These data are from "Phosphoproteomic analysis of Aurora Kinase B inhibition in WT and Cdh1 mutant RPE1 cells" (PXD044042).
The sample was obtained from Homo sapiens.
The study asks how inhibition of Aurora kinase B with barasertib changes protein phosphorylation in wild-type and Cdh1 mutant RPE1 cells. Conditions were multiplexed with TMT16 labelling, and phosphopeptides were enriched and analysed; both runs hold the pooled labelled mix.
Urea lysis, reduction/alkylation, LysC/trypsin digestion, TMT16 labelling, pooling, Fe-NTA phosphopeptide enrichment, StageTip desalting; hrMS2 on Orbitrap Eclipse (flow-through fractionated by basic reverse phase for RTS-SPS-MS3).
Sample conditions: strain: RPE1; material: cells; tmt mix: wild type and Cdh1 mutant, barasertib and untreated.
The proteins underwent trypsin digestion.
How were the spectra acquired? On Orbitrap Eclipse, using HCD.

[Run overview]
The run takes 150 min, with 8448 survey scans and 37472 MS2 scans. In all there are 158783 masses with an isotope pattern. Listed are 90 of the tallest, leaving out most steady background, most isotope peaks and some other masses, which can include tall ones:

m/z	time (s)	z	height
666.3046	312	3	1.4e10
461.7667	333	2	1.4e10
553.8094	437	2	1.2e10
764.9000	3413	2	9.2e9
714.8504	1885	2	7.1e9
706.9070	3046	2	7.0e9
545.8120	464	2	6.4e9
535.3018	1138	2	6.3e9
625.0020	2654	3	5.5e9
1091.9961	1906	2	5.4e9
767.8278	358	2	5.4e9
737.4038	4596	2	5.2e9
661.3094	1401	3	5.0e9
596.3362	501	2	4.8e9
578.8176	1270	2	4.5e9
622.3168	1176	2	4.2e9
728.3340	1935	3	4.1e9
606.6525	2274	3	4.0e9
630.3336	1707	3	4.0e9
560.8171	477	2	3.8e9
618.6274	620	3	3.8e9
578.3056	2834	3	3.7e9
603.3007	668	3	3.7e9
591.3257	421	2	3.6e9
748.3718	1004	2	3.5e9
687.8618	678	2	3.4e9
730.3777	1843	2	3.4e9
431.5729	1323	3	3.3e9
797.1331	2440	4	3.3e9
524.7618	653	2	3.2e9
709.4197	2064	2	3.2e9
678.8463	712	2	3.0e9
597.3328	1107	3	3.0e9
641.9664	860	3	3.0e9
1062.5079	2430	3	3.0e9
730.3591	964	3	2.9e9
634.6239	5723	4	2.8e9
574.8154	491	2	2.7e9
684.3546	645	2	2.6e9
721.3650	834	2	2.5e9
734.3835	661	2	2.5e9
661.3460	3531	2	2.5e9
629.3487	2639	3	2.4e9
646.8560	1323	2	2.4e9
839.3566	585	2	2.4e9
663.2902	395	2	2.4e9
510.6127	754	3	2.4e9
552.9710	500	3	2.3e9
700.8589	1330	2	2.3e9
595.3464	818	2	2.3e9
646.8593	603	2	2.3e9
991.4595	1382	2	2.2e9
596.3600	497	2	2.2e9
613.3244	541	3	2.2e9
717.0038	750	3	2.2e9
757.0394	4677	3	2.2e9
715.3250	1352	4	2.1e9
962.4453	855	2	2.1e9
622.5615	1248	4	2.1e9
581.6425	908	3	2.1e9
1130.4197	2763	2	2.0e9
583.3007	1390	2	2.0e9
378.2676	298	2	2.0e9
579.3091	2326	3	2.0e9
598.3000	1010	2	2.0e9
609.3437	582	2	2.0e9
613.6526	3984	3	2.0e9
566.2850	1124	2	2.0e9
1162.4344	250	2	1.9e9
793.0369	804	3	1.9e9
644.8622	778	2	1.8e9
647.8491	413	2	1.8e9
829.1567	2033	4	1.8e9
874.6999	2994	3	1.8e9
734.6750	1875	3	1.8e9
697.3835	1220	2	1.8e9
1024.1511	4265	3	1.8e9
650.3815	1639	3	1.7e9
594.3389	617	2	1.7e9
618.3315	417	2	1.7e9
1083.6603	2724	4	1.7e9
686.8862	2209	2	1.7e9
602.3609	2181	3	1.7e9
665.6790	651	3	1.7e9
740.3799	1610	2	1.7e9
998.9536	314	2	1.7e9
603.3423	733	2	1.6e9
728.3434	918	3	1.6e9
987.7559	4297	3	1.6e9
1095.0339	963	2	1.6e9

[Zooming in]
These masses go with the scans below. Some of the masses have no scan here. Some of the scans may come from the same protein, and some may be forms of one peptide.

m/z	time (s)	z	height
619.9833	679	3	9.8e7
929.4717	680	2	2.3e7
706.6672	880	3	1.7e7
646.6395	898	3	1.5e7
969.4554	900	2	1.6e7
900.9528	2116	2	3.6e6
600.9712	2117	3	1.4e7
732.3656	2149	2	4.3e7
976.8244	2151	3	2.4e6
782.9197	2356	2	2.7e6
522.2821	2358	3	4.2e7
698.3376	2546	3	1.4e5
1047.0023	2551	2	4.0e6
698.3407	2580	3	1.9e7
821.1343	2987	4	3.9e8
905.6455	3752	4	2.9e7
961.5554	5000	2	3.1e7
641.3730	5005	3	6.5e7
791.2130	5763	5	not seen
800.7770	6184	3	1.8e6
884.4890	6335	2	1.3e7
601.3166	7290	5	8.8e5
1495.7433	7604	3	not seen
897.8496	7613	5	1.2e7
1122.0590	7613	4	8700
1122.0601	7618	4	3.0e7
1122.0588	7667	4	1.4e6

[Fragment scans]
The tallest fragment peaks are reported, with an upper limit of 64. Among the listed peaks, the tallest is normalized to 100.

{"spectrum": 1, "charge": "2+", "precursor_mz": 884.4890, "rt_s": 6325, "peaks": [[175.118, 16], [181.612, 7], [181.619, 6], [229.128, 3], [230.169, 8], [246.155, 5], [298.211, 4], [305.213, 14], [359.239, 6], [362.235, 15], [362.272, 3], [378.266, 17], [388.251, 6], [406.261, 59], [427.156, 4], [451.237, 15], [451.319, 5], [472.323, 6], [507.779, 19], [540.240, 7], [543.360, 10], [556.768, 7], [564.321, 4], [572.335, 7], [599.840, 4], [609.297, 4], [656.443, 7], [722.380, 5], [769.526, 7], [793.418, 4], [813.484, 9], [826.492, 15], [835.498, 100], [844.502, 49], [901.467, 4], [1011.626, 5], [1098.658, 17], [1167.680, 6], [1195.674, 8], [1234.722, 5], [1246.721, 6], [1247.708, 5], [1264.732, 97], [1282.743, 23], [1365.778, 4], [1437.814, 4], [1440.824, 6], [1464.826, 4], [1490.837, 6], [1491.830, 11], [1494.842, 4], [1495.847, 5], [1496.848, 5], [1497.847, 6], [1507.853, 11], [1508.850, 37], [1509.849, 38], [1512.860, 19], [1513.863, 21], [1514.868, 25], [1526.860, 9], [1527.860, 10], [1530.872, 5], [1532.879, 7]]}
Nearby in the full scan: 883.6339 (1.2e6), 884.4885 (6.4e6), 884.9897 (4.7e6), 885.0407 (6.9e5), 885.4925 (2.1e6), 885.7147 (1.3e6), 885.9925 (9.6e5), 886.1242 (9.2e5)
First choice: (tmtpro)-TPS(ph)SQNLLALLAR
Estimated probability: 0.95
Fragment assignments: y1 (175.118); y2-NH3 (229.128); y2 (246.155); int LLA (298.211); intact tag (305.213); y3 (359.239); a1 (378.266); b1 (406.261); y4 (472.323); y5 (543.360); b3-H3PO4 (572.335); y6 (656.443); y7 (769.526); p-H3PO4^2+ (835.498); b6-H3PO4 (901.467); y9 (1011.626); y10 (1098.658); y11-H3PO4 (1167.680); y12-H3PO4 (1264.732)

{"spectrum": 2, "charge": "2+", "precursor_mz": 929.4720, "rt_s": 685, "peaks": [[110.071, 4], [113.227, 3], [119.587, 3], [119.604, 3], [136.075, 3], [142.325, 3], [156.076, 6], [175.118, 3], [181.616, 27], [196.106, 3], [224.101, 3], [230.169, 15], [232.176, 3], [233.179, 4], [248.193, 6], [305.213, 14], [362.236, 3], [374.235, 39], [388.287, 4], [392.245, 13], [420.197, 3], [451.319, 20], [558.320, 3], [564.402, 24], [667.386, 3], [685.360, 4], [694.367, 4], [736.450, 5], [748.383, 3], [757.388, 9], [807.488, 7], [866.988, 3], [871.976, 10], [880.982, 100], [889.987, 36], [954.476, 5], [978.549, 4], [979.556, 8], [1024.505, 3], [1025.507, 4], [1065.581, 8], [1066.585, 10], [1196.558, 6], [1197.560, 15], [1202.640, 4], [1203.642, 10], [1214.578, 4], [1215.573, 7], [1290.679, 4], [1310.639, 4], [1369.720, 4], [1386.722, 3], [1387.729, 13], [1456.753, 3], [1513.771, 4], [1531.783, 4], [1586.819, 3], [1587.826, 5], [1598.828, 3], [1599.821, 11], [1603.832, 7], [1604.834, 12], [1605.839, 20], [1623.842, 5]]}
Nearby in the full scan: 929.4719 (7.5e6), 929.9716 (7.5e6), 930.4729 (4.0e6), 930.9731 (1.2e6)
First choice: (tmtpro)-S(ph)PSHSGNAGDLK(tmtpro)
Estimated probability: 0.90
Alternatives: (tmtpro)-SPS(ph)HSGNAGDLK(tmtpro) (prob. 0.05)
The fragments leave the site open.
Fragment assignments (top candidate): imm H (110.071); intact tag (305.213); y1 (451.319); b3-H3PO4 (558.320); y2 (564.402); y4 (736.450); y5 (807.488); y7 (978.549); b8-H3PO4 (1024.505); y8 (1065.581); y8 iso1 (1066.585); b10-H3PO4 (1196.558); y9 (1202.640); y11 (1386.722)

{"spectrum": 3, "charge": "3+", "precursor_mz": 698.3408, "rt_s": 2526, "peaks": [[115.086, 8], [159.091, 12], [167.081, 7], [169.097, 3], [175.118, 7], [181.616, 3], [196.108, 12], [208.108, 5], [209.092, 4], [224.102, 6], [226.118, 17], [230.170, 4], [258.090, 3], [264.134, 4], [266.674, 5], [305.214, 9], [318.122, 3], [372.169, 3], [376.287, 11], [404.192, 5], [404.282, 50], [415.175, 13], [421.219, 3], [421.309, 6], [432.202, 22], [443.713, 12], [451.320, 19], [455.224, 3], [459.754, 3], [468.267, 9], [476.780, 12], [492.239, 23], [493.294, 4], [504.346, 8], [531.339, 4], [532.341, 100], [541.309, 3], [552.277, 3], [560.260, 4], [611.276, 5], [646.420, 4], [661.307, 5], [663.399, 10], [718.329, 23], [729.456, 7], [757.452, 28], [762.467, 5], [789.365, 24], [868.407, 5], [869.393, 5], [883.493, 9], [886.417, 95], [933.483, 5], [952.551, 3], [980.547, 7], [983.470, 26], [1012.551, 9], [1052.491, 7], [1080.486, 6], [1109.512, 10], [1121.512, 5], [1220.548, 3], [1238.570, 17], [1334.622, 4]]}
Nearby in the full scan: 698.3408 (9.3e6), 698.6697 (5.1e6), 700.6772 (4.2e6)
First choice: (tmtpro)-VQPQWS(ph)PPAGTQPC(cam)R
Estimated probability: 0.99
Fragment assignments: imm W (159.091); int PA (169.097); y1 (175.118); int QP (226.118); int PC(cam) (258.090); intact tag (305.214); y2-NH3 (318.122); a1 (376.287); b1 (404.282); y3-NH3 (415.175); y3 (432.202); y8^2+ (443.713); int PAGTQ (455.224); y9^2+ (492.239); a2 (504.346); b2 (532.341); int PPAGTQ (552.277); y4 (560.260); y5 (661.307); y6 (718.329); a4 (729.456); b4 (757.452); y7 (789.365); y8-H2O (868.407); y8-NH3 (869.393); y8 (886.417); y9 (983.470); b6-H3PO4 (1012.551); y10-H3PO4 (1052.491); y11-H3PO4 (1238.570)

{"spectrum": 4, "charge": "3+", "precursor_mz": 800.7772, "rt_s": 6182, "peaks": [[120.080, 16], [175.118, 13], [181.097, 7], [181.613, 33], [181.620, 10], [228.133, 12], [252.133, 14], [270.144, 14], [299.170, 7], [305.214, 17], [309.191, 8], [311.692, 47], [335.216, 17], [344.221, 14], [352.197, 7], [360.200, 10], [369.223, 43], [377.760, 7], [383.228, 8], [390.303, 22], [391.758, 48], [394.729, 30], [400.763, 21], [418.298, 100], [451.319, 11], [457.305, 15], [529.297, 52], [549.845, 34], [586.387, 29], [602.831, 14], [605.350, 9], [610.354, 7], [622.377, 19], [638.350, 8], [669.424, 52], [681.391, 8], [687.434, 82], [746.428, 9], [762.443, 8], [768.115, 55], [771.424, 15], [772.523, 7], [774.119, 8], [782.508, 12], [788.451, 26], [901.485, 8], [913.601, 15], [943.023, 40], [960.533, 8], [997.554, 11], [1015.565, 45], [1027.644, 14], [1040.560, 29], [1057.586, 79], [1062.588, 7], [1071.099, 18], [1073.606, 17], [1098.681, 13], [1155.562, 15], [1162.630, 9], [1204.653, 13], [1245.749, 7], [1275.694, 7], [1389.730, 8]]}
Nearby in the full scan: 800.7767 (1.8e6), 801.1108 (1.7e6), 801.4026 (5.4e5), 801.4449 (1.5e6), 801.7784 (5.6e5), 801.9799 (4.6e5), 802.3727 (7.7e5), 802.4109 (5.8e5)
First choice: (tmtpro)-LPATLLNAFPTAPS(ph)PRPPR
Estimated probability: 0.99
Fragment assignments: imm F (120.080); y1 (175.118); int LN (228.133); int PAT-H2O (252.133); int PAT (270.144); int LNA (299.170); intact tag (305.214); y5^2+ (311.692); y3-NH3 (352.197); y3 (369.223); int PATL (383.228); a1 (390.303); y7-H3PO4^2+ (394.729); b1 (418.298); y10-H3PO4^2+ (529.297); b3 (586.387); y11-H3PO4^2+ (602.831); y5-NH3 (605.350); int PATLLN (610.354); y5 (622.377); y12-H3PO4^2+ (638.350); b4-H2O (669.424); b4 (687.434); p-H3PO4^3+ (768.115); b5-H2O (782.508); y7-H3PO4 (788.451); b6 (913.601); y18-H3PO4^2+ (943.023); y9-H3PO4 (960.533); b7 (1027.644); y10-H3PO4 (1057.586); b8 (1098.681); y10 (1155.562); y11-H3PO4 (1204.653); b9 (1245.749); y12-H3PO4 (1275.694); y13-H3PO4 (1389.730)

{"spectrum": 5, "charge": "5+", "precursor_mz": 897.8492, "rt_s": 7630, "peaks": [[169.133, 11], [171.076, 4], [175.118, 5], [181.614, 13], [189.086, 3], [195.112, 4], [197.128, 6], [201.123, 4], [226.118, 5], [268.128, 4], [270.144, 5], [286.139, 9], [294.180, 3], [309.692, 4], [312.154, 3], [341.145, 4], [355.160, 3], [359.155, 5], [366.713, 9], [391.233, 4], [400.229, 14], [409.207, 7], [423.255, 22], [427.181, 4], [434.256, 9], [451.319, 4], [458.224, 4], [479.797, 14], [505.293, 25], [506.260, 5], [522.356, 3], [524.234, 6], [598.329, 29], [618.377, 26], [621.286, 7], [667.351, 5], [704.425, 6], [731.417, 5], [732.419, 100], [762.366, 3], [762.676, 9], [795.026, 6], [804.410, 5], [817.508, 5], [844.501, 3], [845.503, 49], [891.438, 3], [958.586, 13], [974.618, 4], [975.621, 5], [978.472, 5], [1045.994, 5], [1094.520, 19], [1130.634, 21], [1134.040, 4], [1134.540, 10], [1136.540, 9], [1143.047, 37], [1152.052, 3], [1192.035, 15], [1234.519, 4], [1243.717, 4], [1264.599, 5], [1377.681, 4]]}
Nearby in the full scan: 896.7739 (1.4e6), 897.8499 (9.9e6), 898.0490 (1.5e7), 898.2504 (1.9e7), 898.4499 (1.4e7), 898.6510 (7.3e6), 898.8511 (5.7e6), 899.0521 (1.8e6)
First choice: (tmtpro)-EALNIIGDISTSTVSTPVPPPVDDTWLQSASSHS(ph)PTPQR
Estimated probability: 0.98
Fragment assignments: int PV-CO (169.133); int ST-H2O (171.076); y1 (175.118); int ST (189.086); int PP (195.112); int PV (197.128); int IS (201.123); int PQ (226.118); int IGD (286.139); int PVP (294.180); int PVD (312.154); int PVPP (391.233); y3 (400.229); int PPVD (409.207); int PVDD (427.181); b1 (434.256); b2 (505.293); int PPPVD (506.260); int PPVDD (524.234); y5 (598.329); b3 (618.377); int PPPVDD (621.286); y6-H3PO4 (667.351); a4 (704.425); b4 (732.419); y20^3+ (762.676); y21^3+ (795.026); y7-H3PO4 (804.410); a5 (817.508); b5 (845.503); y8-H3PO4 (891.438); b6 (958.586); y9-H3PO4 (978.472); y19-H3PO4^2+ (1045.994); y20-H3PO4^2+ (1094.520); b8 (1130.634); y11-H3PO4 (1136.540); y21-H3PO4^2+ (1143.047); y21^2+ (1192.035); y11 (1234.519); b9 (1243.717); y12-H3PO4 (1264.599); y13-H3PO4 (1377.681)

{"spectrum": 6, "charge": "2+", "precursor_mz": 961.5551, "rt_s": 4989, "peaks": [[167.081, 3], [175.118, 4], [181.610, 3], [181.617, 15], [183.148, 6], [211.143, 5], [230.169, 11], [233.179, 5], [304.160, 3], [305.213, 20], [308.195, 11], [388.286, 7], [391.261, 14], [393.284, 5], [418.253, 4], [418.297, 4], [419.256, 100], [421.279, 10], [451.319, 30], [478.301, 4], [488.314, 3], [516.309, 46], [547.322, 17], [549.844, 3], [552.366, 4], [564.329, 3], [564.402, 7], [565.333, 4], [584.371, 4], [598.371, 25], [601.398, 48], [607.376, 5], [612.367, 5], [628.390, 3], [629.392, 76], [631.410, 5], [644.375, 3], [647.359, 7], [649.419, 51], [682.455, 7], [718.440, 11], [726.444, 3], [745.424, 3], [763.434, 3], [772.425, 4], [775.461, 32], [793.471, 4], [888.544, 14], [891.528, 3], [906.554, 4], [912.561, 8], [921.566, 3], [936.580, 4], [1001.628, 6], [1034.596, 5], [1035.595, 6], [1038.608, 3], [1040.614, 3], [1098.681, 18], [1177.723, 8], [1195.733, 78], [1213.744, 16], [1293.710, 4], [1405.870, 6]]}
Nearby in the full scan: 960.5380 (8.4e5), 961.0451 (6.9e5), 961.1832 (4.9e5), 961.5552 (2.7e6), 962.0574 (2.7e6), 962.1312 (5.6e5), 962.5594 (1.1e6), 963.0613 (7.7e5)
First choice: (tmtpro)-NPLPPILGS(ph)PTK(tmtpro)
Estimated probability: 0.99
Fragment assignments: int PL-CO (183.148); int PL (211.143); intact tag (305.213); int PLP (308.195); a1 (391.261); b1 (419.256); int LPPI (421.279); y1 (451.319); int PPILG (478.301); a2 (488.314); b2 (516.309); y8-H3PO4^2+ (549.844); y2 (552.366); y9-H3PO4^2+ (598.371); a3 (601.398); b3-NH3 (612.367); b3 (629.392); y3-H2O (631.410); y9^2+ (647.359); y3 (649.419); y4-H3PO4 (718.440); b4 (726.444); y5-H3PO4 (775.461); y6-H3PO4 (888.544); p-H3PO4^2+ (912.561); b6 (936.580); y7-H3PO4 (1001.628); y8-H3PO4 (1098.681); y9-H3PO4 (1195.733); y9 (1293.710); y11-H3PO4 (1405.870)

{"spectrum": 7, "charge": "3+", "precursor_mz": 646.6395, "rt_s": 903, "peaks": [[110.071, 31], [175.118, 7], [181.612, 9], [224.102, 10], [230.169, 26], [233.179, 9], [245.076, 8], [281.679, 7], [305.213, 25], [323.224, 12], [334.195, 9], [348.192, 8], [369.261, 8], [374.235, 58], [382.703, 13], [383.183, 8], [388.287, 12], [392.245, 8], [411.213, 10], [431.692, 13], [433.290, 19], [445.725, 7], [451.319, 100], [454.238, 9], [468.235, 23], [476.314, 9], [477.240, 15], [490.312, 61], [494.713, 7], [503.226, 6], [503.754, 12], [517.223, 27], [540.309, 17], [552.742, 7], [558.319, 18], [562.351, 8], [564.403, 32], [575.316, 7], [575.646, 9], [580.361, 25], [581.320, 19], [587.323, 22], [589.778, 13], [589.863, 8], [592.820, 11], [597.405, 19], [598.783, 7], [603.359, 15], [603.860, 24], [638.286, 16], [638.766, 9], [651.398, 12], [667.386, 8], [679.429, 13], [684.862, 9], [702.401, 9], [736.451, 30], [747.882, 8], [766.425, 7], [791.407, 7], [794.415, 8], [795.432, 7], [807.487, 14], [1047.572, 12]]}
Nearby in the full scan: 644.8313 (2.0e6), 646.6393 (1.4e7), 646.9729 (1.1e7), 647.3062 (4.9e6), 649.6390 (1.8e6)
Against scan 2, the neutral mass is about 79.97 Da heavier. Shared peaks include scan 2's y1, y2, y4 and y5.
First choice: (tmtpro)-S(ph)PSHS(ph)GNAGDLK(tmtpro)
Estimated probability: 0.98
Fragment assignments: imm H (110.071); intact tag (305.213); b4-H3PO4^2+ (348.192); b5-H3PO4^2+ (431.692); y1 (451.319); b7-H3PO4^2+ (517.223); b8-H3PO4^2+ (552.742); b3-H3PO4 (558.319); y2 (564.403); y9-H3PO4^2+ (592.820); b3-H2O (638.286); b10-H3PO4^2+ (638.766); y3 (679.429); y11-H3PO4^2+ (684.862); y4 (736.451); y5 (807.487); y8-H3PO4 (1047.572)

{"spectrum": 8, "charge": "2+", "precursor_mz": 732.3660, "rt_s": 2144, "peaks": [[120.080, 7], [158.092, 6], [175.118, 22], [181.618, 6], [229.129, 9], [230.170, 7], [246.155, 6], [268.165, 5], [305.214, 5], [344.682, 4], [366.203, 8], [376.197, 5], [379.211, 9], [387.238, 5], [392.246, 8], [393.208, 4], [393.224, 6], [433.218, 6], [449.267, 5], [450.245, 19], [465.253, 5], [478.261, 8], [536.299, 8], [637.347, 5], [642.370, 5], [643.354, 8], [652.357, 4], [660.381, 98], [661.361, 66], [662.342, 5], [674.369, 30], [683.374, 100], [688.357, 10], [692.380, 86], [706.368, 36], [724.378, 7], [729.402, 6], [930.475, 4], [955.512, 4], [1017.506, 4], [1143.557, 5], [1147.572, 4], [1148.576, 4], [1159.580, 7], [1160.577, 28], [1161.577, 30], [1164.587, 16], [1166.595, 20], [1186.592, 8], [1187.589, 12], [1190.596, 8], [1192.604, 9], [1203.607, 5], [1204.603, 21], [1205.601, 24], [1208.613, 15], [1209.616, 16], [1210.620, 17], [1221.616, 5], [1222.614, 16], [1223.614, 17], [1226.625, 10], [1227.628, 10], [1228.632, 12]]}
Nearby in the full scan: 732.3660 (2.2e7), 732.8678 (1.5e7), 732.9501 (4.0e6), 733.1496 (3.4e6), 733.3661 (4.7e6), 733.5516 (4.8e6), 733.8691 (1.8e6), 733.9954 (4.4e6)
First choice: (tmtpro)-SGSTS(ph)PLGFAR
Estimated probability: 0.99
Fragment assignments: imm F (120.080); y1-NH3 (158.092); y1 (175.118); y2-NH3 (229.129); y2 (246.155); int PLG (268.165); intact tag (305.214); y3-NH3 (376.197); b1 (392.246); y3 (393.224); y4-NH3 (433.218); b2 (449.267); y4 (450.245); b3 (536.299); b4 (637.347); y6-NH3 (643.354); y6 (660.381); p-H3PO4^2+ (683.374); b5-H3PO4 (706.368); y7-H3PO4 (729.402)

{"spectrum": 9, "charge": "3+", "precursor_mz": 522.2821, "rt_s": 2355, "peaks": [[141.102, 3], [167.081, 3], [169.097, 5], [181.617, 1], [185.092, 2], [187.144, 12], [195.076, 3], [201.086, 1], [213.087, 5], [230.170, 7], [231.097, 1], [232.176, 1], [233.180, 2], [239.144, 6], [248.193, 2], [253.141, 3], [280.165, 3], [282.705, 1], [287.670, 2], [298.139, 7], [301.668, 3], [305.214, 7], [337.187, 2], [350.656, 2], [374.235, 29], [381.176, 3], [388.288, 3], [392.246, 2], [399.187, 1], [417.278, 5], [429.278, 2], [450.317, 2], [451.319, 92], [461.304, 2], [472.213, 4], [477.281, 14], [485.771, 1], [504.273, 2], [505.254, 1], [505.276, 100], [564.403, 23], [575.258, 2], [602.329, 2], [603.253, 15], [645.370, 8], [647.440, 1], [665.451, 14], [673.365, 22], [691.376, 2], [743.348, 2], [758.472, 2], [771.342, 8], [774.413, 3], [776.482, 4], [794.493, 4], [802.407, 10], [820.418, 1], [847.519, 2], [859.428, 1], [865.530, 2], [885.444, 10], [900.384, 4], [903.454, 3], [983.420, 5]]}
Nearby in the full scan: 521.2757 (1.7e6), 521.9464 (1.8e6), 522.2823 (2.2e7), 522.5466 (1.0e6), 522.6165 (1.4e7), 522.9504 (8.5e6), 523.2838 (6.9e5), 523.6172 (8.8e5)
First choice: (tmtpro)-S(ph)MPAETIK(tmtpro)
Estimated probability: 0.99
Fragment assignments: int PA-CO (141.102); int PA (169.097); int AE (201.086); int ET-H2O (213.087); int ET (231.097); y2^2+ (282.705); int PAE (298.139); intact tag (305.214); int PAET (399.187); y1 (451.319); b1 (472.213); b2-H3PO4 (505.276); y2 (564.403); a2 (575.258); b3-H3PO4 (602.329); b2 (603.253); y3-H2O (647.440); y3 (665.451); b4-H3PO4 (673.365); a4 (743.348); b4 (771.342); y4-H2O (776.482); y4 (794.493); b5-H3PO4 (802.407); y5-H2O (847.519); y5 (865.530); b5 (900.384); b6-H3PO4 (903.454); b6-H2O (983.420)

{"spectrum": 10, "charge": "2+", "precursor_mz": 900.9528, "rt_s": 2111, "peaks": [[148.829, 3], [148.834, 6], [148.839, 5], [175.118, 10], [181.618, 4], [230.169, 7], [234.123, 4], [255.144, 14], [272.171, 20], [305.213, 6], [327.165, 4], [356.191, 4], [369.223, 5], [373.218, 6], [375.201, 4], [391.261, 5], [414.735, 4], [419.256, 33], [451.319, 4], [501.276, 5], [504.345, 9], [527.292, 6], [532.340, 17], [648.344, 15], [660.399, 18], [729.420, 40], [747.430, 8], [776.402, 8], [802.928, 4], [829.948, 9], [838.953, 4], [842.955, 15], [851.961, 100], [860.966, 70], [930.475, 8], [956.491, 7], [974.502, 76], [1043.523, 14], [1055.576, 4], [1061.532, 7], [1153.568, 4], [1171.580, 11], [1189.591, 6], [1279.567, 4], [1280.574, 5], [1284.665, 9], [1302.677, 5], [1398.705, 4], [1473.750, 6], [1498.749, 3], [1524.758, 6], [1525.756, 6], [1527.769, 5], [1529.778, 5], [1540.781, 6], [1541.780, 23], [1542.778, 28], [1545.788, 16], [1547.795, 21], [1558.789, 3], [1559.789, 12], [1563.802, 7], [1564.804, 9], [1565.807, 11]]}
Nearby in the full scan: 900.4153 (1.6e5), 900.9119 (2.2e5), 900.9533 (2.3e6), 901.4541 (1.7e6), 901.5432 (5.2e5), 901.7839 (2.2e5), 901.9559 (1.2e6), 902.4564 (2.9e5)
First choice: (tmtpro)-NLQS(ph)PTQFQTPR
Estimated probability: 0.98
Fragment assignments: y1 (175.118); y2-NH3 (255.144); y2 (272.171); intact tag (305.213); int PTQ (327.165); y3-NH3 (356.191); y3 (373.218); a1 (391.261); b1 (419.256); y4 (501.276); a2 (504.345); b2 (532.340); y5 (648.344); b3 (660.399); b4-H3PO4 (729.420); y6 (776.402); p-H3PO4^2+ (851.961); y8-H2O (956.491); y8 (974.502); y9-H3PO4 (1043.523); b7-H3PO4 (1055.576); y10-H3PO4 (1171.580); y11-H3PO4 (1284.665)

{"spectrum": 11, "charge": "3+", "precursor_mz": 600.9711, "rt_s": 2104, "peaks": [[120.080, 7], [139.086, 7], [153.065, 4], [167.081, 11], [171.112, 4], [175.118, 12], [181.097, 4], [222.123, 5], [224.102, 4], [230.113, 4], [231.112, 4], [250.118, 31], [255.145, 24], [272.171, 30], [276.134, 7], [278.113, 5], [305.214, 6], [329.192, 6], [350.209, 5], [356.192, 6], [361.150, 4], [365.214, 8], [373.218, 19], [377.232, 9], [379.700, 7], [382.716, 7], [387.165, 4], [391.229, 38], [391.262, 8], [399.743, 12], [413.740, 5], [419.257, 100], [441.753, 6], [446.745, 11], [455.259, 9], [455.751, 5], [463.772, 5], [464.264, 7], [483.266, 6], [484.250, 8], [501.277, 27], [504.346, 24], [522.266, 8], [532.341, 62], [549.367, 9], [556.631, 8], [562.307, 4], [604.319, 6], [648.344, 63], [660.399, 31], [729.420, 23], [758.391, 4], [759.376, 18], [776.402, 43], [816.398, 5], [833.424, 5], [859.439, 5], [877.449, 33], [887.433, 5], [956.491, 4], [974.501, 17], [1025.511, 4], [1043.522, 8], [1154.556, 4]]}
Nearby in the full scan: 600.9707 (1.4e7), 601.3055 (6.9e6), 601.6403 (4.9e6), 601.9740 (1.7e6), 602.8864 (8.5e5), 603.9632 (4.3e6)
Same neutral mass as scan 10, in a different charge state and at about the same time. Shared peaks include that scan's b3, y1, y2, y3, y4, y5, y6 and y8.
First choice: (tmtpro)-NLQS(ph)PTQFQTPR
Estimated probability: 0.99
Fragment assignments: imm F (120.080); y1 (175.118); int TQ (230.113); y2-NH3 (255.145); y2 (272.171); int QF (276.134); intact tag (305.214); y3-NH3 (356.192); y3 (373.218); y6-H2O^2+ (379.700); a1 (391.262); b1 (419.257); y4-H2O (483.266); y4-NH3 (484.250); y4 (501.277); a2 (504.346); y9-H3PO4^2+ (522.266); b2 (532.341); y5 (648.344); b3 (660.399); b4-H3PO4 (729.420); y6-H2O (758.391); y6-NH3 (759.376); y6 (776.402); y7-H2O (859.439); y7 (877.449); y8-H2O (956.491); y8 (974.501); y9-H3PO4 (1043.522)

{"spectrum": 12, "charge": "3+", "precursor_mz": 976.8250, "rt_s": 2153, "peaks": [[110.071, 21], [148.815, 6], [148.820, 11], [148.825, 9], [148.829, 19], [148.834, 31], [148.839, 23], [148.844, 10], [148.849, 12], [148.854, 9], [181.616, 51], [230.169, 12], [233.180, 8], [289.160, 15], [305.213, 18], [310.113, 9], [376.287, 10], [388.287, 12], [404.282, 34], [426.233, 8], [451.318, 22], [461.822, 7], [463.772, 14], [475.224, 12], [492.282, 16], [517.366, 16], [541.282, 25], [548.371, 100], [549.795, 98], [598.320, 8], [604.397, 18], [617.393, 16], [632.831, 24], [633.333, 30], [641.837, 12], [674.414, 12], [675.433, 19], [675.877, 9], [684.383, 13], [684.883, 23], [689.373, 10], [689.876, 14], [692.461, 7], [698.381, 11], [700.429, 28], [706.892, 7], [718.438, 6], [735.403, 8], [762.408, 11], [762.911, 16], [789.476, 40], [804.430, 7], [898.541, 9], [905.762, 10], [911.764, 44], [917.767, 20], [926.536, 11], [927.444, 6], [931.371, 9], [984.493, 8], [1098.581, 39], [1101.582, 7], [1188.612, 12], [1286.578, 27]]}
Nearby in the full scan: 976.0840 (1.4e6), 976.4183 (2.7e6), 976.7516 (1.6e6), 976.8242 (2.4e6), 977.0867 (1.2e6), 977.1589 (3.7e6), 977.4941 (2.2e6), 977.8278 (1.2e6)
First choice: (tmtpro)-VLSANHGDPSIQTSGSEQTS(ph)PK(tmtpro)
Estimated probability: 0.98
Fragment assignments: imm H (110.071); intact tag (305.213); int HGD (310.113); a1 (376.287); b1 (404.282); int PSIQ (426.233); y1 (451.318); b6^2+ (463.772); b7^2+ (492.282); b2 (517.366); b8-NH3^2+ (541.282); y2 (548.371); b8^2+ (549.795); b9^2+ (598.320); b3 (604.397); y3-H3PO4 (617.393); b10-H2O^2+ (632.831); b10-H2O^2+ iso1 (633.333); b10^2+ (641.837); b4 (675.433); b11-H2O^2+ (689.373); b11-H2O^2+ iso1 (689.876); b11^2+ (698.381); y4-H3PO4 (718.438); b12^2+ (762.408); b12^2+ iso1 (762.911); b5 (789.476); a6 (898.541); b6 (926.536); y5-NH3 (927.444); b8 (1098.581)

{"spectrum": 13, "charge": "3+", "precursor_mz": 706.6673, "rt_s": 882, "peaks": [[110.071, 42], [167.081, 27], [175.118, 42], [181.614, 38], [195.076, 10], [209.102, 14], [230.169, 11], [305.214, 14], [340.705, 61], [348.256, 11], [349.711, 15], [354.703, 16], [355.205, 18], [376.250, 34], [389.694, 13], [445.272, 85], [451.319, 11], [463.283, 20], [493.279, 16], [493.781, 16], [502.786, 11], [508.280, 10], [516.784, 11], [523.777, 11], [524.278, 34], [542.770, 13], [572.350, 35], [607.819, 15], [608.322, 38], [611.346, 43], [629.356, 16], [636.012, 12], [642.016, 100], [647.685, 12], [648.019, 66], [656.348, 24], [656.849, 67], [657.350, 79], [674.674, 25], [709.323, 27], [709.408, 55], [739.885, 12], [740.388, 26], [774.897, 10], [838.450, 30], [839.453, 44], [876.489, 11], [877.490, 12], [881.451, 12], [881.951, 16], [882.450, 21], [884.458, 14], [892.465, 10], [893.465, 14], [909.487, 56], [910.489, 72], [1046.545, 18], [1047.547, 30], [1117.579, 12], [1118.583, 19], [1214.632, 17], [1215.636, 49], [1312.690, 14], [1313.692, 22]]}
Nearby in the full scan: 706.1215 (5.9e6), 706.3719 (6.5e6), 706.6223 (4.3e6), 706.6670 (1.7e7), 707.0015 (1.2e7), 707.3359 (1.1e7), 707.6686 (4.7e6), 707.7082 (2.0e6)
First choice: (tmtpro)-AS(ph)PS(ph)PPAHAEHGGVLAR
Estimated probability: 0.99
Fragment assignments: imm H (110.071); y1 (175.118); intact tag (305.214); a1 (348.256); y7^2+ (355.205); b1 (376.250); b2-H3PO4 (445.272); y10^2+ (523.777); y6 (572.350); y12^2+ (607.819); y13^2+ (656.348); b4-H3PO4 (709.323); y7 (709.408); y8 (838.450); y9-NH3 (892.465); y9 (909.487); y10 (1046.545); y11 (1117.579); y12 (1214.632)

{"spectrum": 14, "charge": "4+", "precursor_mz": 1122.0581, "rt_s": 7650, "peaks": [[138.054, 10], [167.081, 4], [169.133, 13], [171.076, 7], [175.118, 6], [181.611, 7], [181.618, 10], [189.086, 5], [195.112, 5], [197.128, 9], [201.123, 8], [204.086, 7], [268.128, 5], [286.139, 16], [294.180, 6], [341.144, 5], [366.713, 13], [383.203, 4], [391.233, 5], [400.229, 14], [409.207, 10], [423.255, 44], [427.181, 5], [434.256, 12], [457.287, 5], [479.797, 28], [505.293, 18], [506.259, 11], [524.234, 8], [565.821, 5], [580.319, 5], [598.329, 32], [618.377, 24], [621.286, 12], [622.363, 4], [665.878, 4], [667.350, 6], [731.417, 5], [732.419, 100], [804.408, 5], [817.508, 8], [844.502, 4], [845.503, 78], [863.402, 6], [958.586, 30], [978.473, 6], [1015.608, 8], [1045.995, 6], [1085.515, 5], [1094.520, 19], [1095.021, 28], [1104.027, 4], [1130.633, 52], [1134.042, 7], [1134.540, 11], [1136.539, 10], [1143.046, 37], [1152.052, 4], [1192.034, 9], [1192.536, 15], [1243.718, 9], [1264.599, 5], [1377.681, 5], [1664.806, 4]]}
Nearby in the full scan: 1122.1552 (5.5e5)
Same neutral mass as scan 5, at another charge and at about the same time. Recurring here: scan 5's b5, b6, b8, b9, y1, y3, y5 and y21^2+.
First choice: (tmtpro)-EALNIIGDISTSTVSTPVPPPVDDTWLQSASSHS(ph)PTPQR
Estimated probability: 0.95
Fragment assignments: int PV-CO (169.133); int ST-H2O (171.076); y1 (175.118); int ST (189.086); int PP (195.112); int PV (197.128); int IS (201.123); int IGD (286.139); int PVP (294.180); y3-NH3 (383.203); int PVPP (391.233); y3 (400.229); int PPVD (409.207); int PVDD (427.181); b1 (434.256); b2 (505.293); int PPPVD (506.259); int PPVDD (524.234); y5-H2O (580.319); y5 (598.329); b3 (618.377); int PPPVDD (621.286); y6-H3PO4 (667.350); b4 (732.419); y7-H3PO4 (804.408); a5 (817.508); b5 (845.503); b6 (958.586); y9-H3PO4 (978.473); b7 (1015.608); y19-H3PO4^2+ (1045.995); y20-H3PO4^2+ (1094.520); y20-H3PO4^2+ iso1 (1095.021); b8 (1130.633); y11-H3PO4 (1136.539); y21-H3PO4^2+ (1143.046); y21^2+ (1192.034); y21^2+ iso1 (1192.536); b9 (1243.718); y12-H3PO4 (1264.599); y13-H3PO4 (1377.681); y15-H3PO4 (1664.806)

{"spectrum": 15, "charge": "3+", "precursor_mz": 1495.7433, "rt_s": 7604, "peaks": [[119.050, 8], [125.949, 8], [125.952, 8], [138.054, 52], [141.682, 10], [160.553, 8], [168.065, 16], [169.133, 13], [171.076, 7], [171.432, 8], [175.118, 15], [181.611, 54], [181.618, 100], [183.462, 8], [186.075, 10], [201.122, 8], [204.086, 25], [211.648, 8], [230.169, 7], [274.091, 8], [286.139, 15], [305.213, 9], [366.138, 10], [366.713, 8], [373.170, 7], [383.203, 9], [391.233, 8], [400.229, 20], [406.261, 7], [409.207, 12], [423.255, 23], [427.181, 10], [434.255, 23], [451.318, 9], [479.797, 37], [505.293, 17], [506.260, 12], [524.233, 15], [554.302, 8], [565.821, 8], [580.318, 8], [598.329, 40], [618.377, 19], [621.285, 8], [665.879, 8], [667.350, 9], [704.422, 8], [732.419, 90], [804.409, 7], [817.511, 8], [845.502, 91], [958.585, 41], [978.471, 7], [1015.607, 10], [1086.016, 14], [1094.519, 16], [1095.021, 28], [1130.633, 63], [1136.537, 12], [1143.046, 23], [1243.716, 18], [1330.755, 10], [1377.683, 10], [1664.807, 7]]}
The same neutral mass as scan 5, at another charge and at about the same time. The peaks in common include scan 5's b4, b5, b6, b8, b9, y1, y3 and y5.
First choice: (tmtpro)-EALNIIGDISTSTVSTPVPPPVDDTWLQSASSHS(ph)PTPQR
Estimated probability: 0.95
Fragment assignments: y1 (175.118); int IS (201.122); int IGD (286.139); intact tag (305.213); int GDIS (373.170); y3-NH3 (383.203); int PVPP (391.233); y3 (400.229); a1 (406.261); int PPVD (409.207); int PVDD (427.181); b1 (434.255); b2 (505.293); int PPPVD (506.260); int PPVDD (524.233); y5-H2O (580.318); y5 (598.329); b3 (618.377); int PPPVDD (621.285); y6-H3PO4 (667.350); a4 (704.422); b4 (732.419); y7-H3PO4 (804.409); a5 (817.511); b5 (845.502); b6 (958.585); y9-H3PO4 (978.471); b7 (1015.607); y20-H3PO4^2+ (1094.519); y20-H3PO4^2+ iso1 (1095.021); b8 (1130.633); y11-H3PO4 (1136.537); y21-H3PO4^2+ (1143.046); b9 (1243.716); b10 (1330.755); y13-H3PO4 (1377.683); y15-H3PO4 (1664.807)

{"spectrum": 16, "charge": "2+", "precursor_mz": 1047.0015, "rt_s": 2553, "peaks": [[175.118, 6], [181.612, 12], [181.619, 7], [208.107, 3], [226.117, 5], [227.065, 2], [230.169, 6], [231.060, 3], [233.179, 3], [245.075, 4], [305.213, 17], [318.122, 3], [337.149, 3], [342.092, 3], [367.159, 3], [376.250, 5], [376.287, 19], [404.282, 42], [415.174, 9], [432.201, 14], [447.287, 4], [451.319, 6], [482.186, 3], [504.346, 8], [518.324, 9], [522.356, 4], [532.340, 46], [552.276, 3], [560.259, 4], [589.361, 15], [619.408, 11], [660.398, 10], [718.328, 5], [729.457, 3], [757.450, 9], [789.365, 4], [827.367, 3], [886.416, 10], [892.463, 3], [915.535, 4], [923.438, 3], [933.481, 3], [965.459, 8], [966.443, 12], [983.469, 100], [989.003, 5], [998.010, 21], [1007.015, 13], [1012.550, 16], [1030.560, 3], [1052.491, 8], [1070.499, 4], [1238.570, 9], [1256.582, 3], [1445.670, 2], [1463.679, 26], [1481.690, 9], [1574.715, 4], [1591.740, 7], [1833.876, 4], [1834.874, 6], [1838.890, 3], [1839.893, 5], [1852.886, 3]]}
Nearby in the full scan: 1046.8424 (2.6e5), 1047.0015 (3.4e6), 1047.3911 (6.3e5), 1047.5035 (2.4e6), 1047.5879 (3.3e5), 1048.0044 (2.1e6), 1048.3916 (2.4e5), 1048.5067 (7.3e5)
Same neutral mass as scan 3, at another charge and at about the same time. Recurring here: scan 3's b4, y1, y3, y4, y6, y7, y8 and y9.
First choice: (tmtpro)-VQPQWS(ph)PPAGTQPC(cam)R
Estimated probability: 0.99
Fragment assignments: y1 (175.118); int QP (226.117); intact tag (305.213); y2-NH3 (318.122); a1 (376.287); b1 (404.282); y3-NH3 (415.174); y3 (432.201); a2 (504.346); b2 (532.340); int PPAGTQ (552.276); y4 (560.259); y6 (718.328); a4 (729.457); b4 (757.450); y7 (789.365); y8 (886.416); y9-H2O (965.459); y9-NH3 (966.443); y9 (983.469); p-H3PO4^2+ (998.010); b6-H3PO4 (1012.550); y10-H3PO4 (1052.491); y11-H3PO4 (1238.570); y13-H3PO4 (1463.679); y14-H3PO4 (1591.740)

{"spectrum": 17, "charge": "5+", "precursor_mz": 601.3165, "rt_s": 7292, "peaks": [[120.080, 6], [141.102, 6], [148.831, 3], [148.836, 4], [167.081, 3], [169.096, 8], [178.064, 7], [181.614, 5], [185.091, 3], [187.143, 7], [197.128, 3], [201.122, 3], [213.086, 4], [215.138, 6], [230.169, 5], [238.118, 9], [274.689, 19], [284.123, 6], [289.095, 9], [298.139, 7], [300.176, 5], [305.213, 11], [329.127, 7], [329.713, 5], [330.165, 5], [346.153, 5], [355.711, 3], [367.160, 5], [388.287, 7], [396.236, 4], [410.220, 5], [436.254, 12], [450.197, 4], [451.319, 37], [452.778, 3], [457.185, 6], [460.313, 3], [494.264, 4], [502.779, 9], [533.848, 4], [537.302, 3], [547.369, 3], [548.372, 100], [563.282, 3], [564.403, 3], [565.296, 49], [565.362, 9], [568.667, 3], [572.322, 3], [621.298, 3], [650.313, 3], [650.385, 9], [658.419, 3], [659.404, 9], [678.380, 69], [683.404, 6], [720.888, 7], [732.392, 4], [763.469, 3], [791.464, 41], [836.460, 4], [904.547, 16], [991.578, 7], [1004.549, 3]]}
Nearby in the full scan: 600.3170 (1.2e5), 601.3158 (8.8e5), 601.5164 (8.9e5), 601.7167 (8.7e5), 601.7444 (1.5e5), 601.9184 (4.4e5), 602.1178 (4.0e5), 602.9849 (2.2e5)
First choice: (tmtpro)-MELILSTS(ph)PAELTLDPAC(cam)QPK(tmtpro)
Estimated probability: 0.80
Alternatives: (tmtpro)-MELILST(ph)SPAELTLDPAC(cam)QPK(tmtpro) (prob. 0.10)
The fragments leave the site open.
Fragment assignments (top candidate): int PA-CO (141.102); int PA (169.096); int DP-CO (185.091); int LT-CO (187.143); int LT-H2O (197.128); int LS (201.122); int DP (213.086); int LT (215.138); y2^2+ (274.689); int DPA (284.123); int C(cam)Q (289.095); int PAE (298.139); intact tag (305.213); int PAC(cam) (329.127); int TLD (330.165); y4-NH3^2+ (410.220); b1 (436.254); y1 (451.319); int PAC(cam)Q (457.185); y6-NH3^2+ (494.264); y6^2+ (502.779); a2 (537.302); y2 (548.372); b2 (565.296); a3 (650.385); y3-H2O (658.419); y3-NH3 (659.404); b3 (678.380); a4 (763.469); b4 (791.464); y4 (836.460); b5 (904.547); b6 (991.578); y6 (1004.549)

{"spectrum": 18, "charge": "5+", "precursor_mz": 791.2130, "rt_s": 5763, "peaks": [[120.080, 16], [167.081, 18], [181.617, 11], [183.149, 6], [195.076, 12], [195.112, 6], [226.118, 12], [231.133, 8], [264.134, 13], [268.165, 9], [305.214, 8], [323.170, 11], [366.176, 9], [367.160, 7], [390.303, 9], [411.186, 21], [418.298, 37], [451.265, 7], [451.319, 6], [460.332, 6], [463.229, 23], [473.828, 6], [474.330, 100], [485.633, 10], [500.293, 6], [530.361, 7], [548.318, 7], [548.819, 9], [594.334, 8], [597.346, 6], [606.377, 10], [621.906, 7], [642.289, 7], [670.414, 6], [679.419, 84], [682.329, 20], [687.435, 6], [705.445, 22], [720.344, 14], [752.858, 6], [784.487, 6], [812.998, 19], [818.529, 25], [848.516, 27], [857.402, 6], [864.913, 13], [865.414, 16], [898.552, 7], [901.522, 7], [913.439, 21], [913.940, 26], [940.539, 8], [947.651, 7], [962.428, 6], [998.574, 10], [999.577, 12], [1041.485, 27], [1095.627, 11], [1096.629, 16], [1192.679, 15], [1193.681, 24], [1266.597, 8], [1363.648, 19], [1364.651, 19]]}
First choice: (tmtpro)-LPK(tmtpro)PPTDPLGAVFSPPQAS(ph)PPQPSHGLQSC(cam)R
Estimated probability: 0.90
Fragment assignments: imm F (120.080); int PP (195.112); int PQ (226.118); int PLG (268.165); intact tag (305.214); int PPQ (323.170); a1 (390.303); int PPTD (411.186); b1 (418.298); b3^2+ (474.330); int PK(tmtpro) (530.361); b6^2+ (621.906); b7-H2O^2+ (670.414); b7^2+ (679.419); y12^2+ (682.329); y6 (720.344); b9^2+ (784.487); b10^2+ (812.998); b11^2+ (848.516); y7 (857.402); y16-H3PO4^2+ (864.913); y16-H3PO4^2+ iso1 (865.414); y17-H3PO4^2+ (913.439); y17-H3PO4^2+ iso1 (913.940); int PK(tmtpro)PPTD (940.539); b3 (947.651); y17^2+ (962.428); y9 (1041.485); y11 (1266.597); y12 (1363.648); y12 iso1 (1364.651)

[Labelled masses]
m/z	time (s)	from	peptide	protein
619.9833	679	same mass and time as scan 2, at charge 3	(tmtpro)-S(ph)PSHSGNAGDLK(tmtpro) (site uncertain)	BICC1
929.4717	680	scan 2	(tmtpro)-S(ph)PSHSGNAGDLK(tmtpro) (site uncertain)	BICC1
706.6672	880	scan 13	(tmtpro)-AS(ph)PS(ph)PPAHAEHGGVLAR	ULK1
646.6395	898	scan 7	(tmtpro)-S(ph)PSHS(ph)GNAGDLK(tmtpro)	BICC1
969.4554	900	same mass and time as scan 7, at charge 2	(tmtpro)-S(ph)PSHS(ph)GNAGDLK(tmtpro)	BICC1
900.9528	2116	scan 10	(tmtpro)-NLQS(ph)PTQFQTPR	ULK1
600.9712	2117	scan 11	(tmtpro)-NLQS(ph)PTQFQTPR	ULK1
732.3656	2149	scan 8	(tmtpro)-SGSTS(ph)PLGFAR	ULK1
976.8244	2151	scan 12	(tmtpro)-VLSANHGDPSIQTSGSEQTS(ph)PK(tmtpro)	BICC1
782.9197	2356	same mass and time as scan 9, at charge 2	(tmtpro)-S(ph)MPAETIK(tmtpro)	BICC1
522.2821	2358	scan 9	(tmtpro)-S(ph)MPAETIK(tmtpro)	BICC1
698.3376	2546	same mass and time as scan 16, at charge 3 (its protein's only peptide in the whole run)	(tmtpro)-VQPQWS(ph)PPAGTQPC(cam)R	CARS1 (rests on one peptide)
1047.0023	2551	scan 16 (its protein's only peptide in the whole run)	(tmtpro)-VQPQWS(ph)PPAGTQPC(cam)R	CARS1 (rests on one peptide)
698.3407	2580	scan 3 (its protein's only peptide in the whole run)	(tmtpro)-VQPQWS(ph)PPAGTQPC(cam)R	CARS1 (rests on one peptide)
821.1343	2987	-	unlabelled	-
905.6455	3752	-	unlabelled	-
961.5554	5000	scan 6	(tmtpro)-NPLPPILGS(ph)PTK(tmtpro)	ULK1
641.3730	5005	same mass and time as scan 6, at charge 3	(tmtpro)-NPLPPILGS(ph)PTK(tmtpro)	ULK1
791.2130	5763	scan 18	(tmtpro)-LPK(tmtpro)PPTDPLGAVFSPPQAS(ph)PPQPSHGLQSC(cam)R	ULK1
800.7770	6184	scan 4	(tmtpro)-LPATLLNAFPTAPS(ph)PRPPR	NAA80
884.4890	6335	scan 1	(tmtpro)-TPS(ph)SQNLLALLAR	ULK1
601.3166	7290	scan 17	(tmtpro)-MELILSTS(ph)PAELTLDPAC(cam)QPK(tmtpro) (site uncertain)	NAA80
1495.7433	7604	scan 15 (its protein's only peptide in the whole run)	(tmtpro)-EALNIIGDISTSTVSTPVPPPVDDTWLQSASSHS(ph)PTPQR	DNM2 (rests on one peptide)
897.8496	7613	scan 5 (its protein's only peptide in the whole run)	(tmtpro)-EALNIIGDISTSTVSTPVPPPVDDTWLQSASSHS(ph)PTPQR	DNM2 (rests on one peptide)
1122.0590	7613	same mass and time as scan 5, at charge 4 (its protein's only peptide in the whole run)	(tmtpro)-EALNIIGDISTSTVSTPVPPPVDDTWLQSASSHS(ph)PTPQR	DNM2 (rests on one peptide)
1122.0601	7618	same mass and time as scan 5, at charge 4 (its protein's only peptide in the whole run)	(tmtpro)-EALNIIGDISTSTVSTPVPPPVDDTWLQSASSHS(ph)PTPQR	DNM2 (rests on one peptide)
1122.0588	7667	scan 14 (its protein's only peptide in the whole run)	(tmtpro)-EALNIIGDISTSTVSTPVPPPVDDTWLQSASSHS(ph)PTPQR	DNM2 (rests on one peptide)

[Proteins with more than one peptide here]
- Scans 1, 6, 8, 10, 11, 13 and 18: 6 peptides of Serine/threonine-protein kinase ULK1 (ULK1, O75385). These scans cover residues 447-458, 465-492, 570-600, 615-626 and 636-648 of its 1050 residues.
- Scans 2, 7, 9 and 12: 3 peptides of Protein bicaudal C homolog 1 (BICC1, Q9H694). These scans cover residues 593-614, 633-644 and 766-773 of its 974 residues.
- Scans 4 and 17: 2 peptides of N-alpha-acetyltransferase 80 (NAA80, Q93015). These scans cover residues 1-21 and 204-222 of its 286 residues.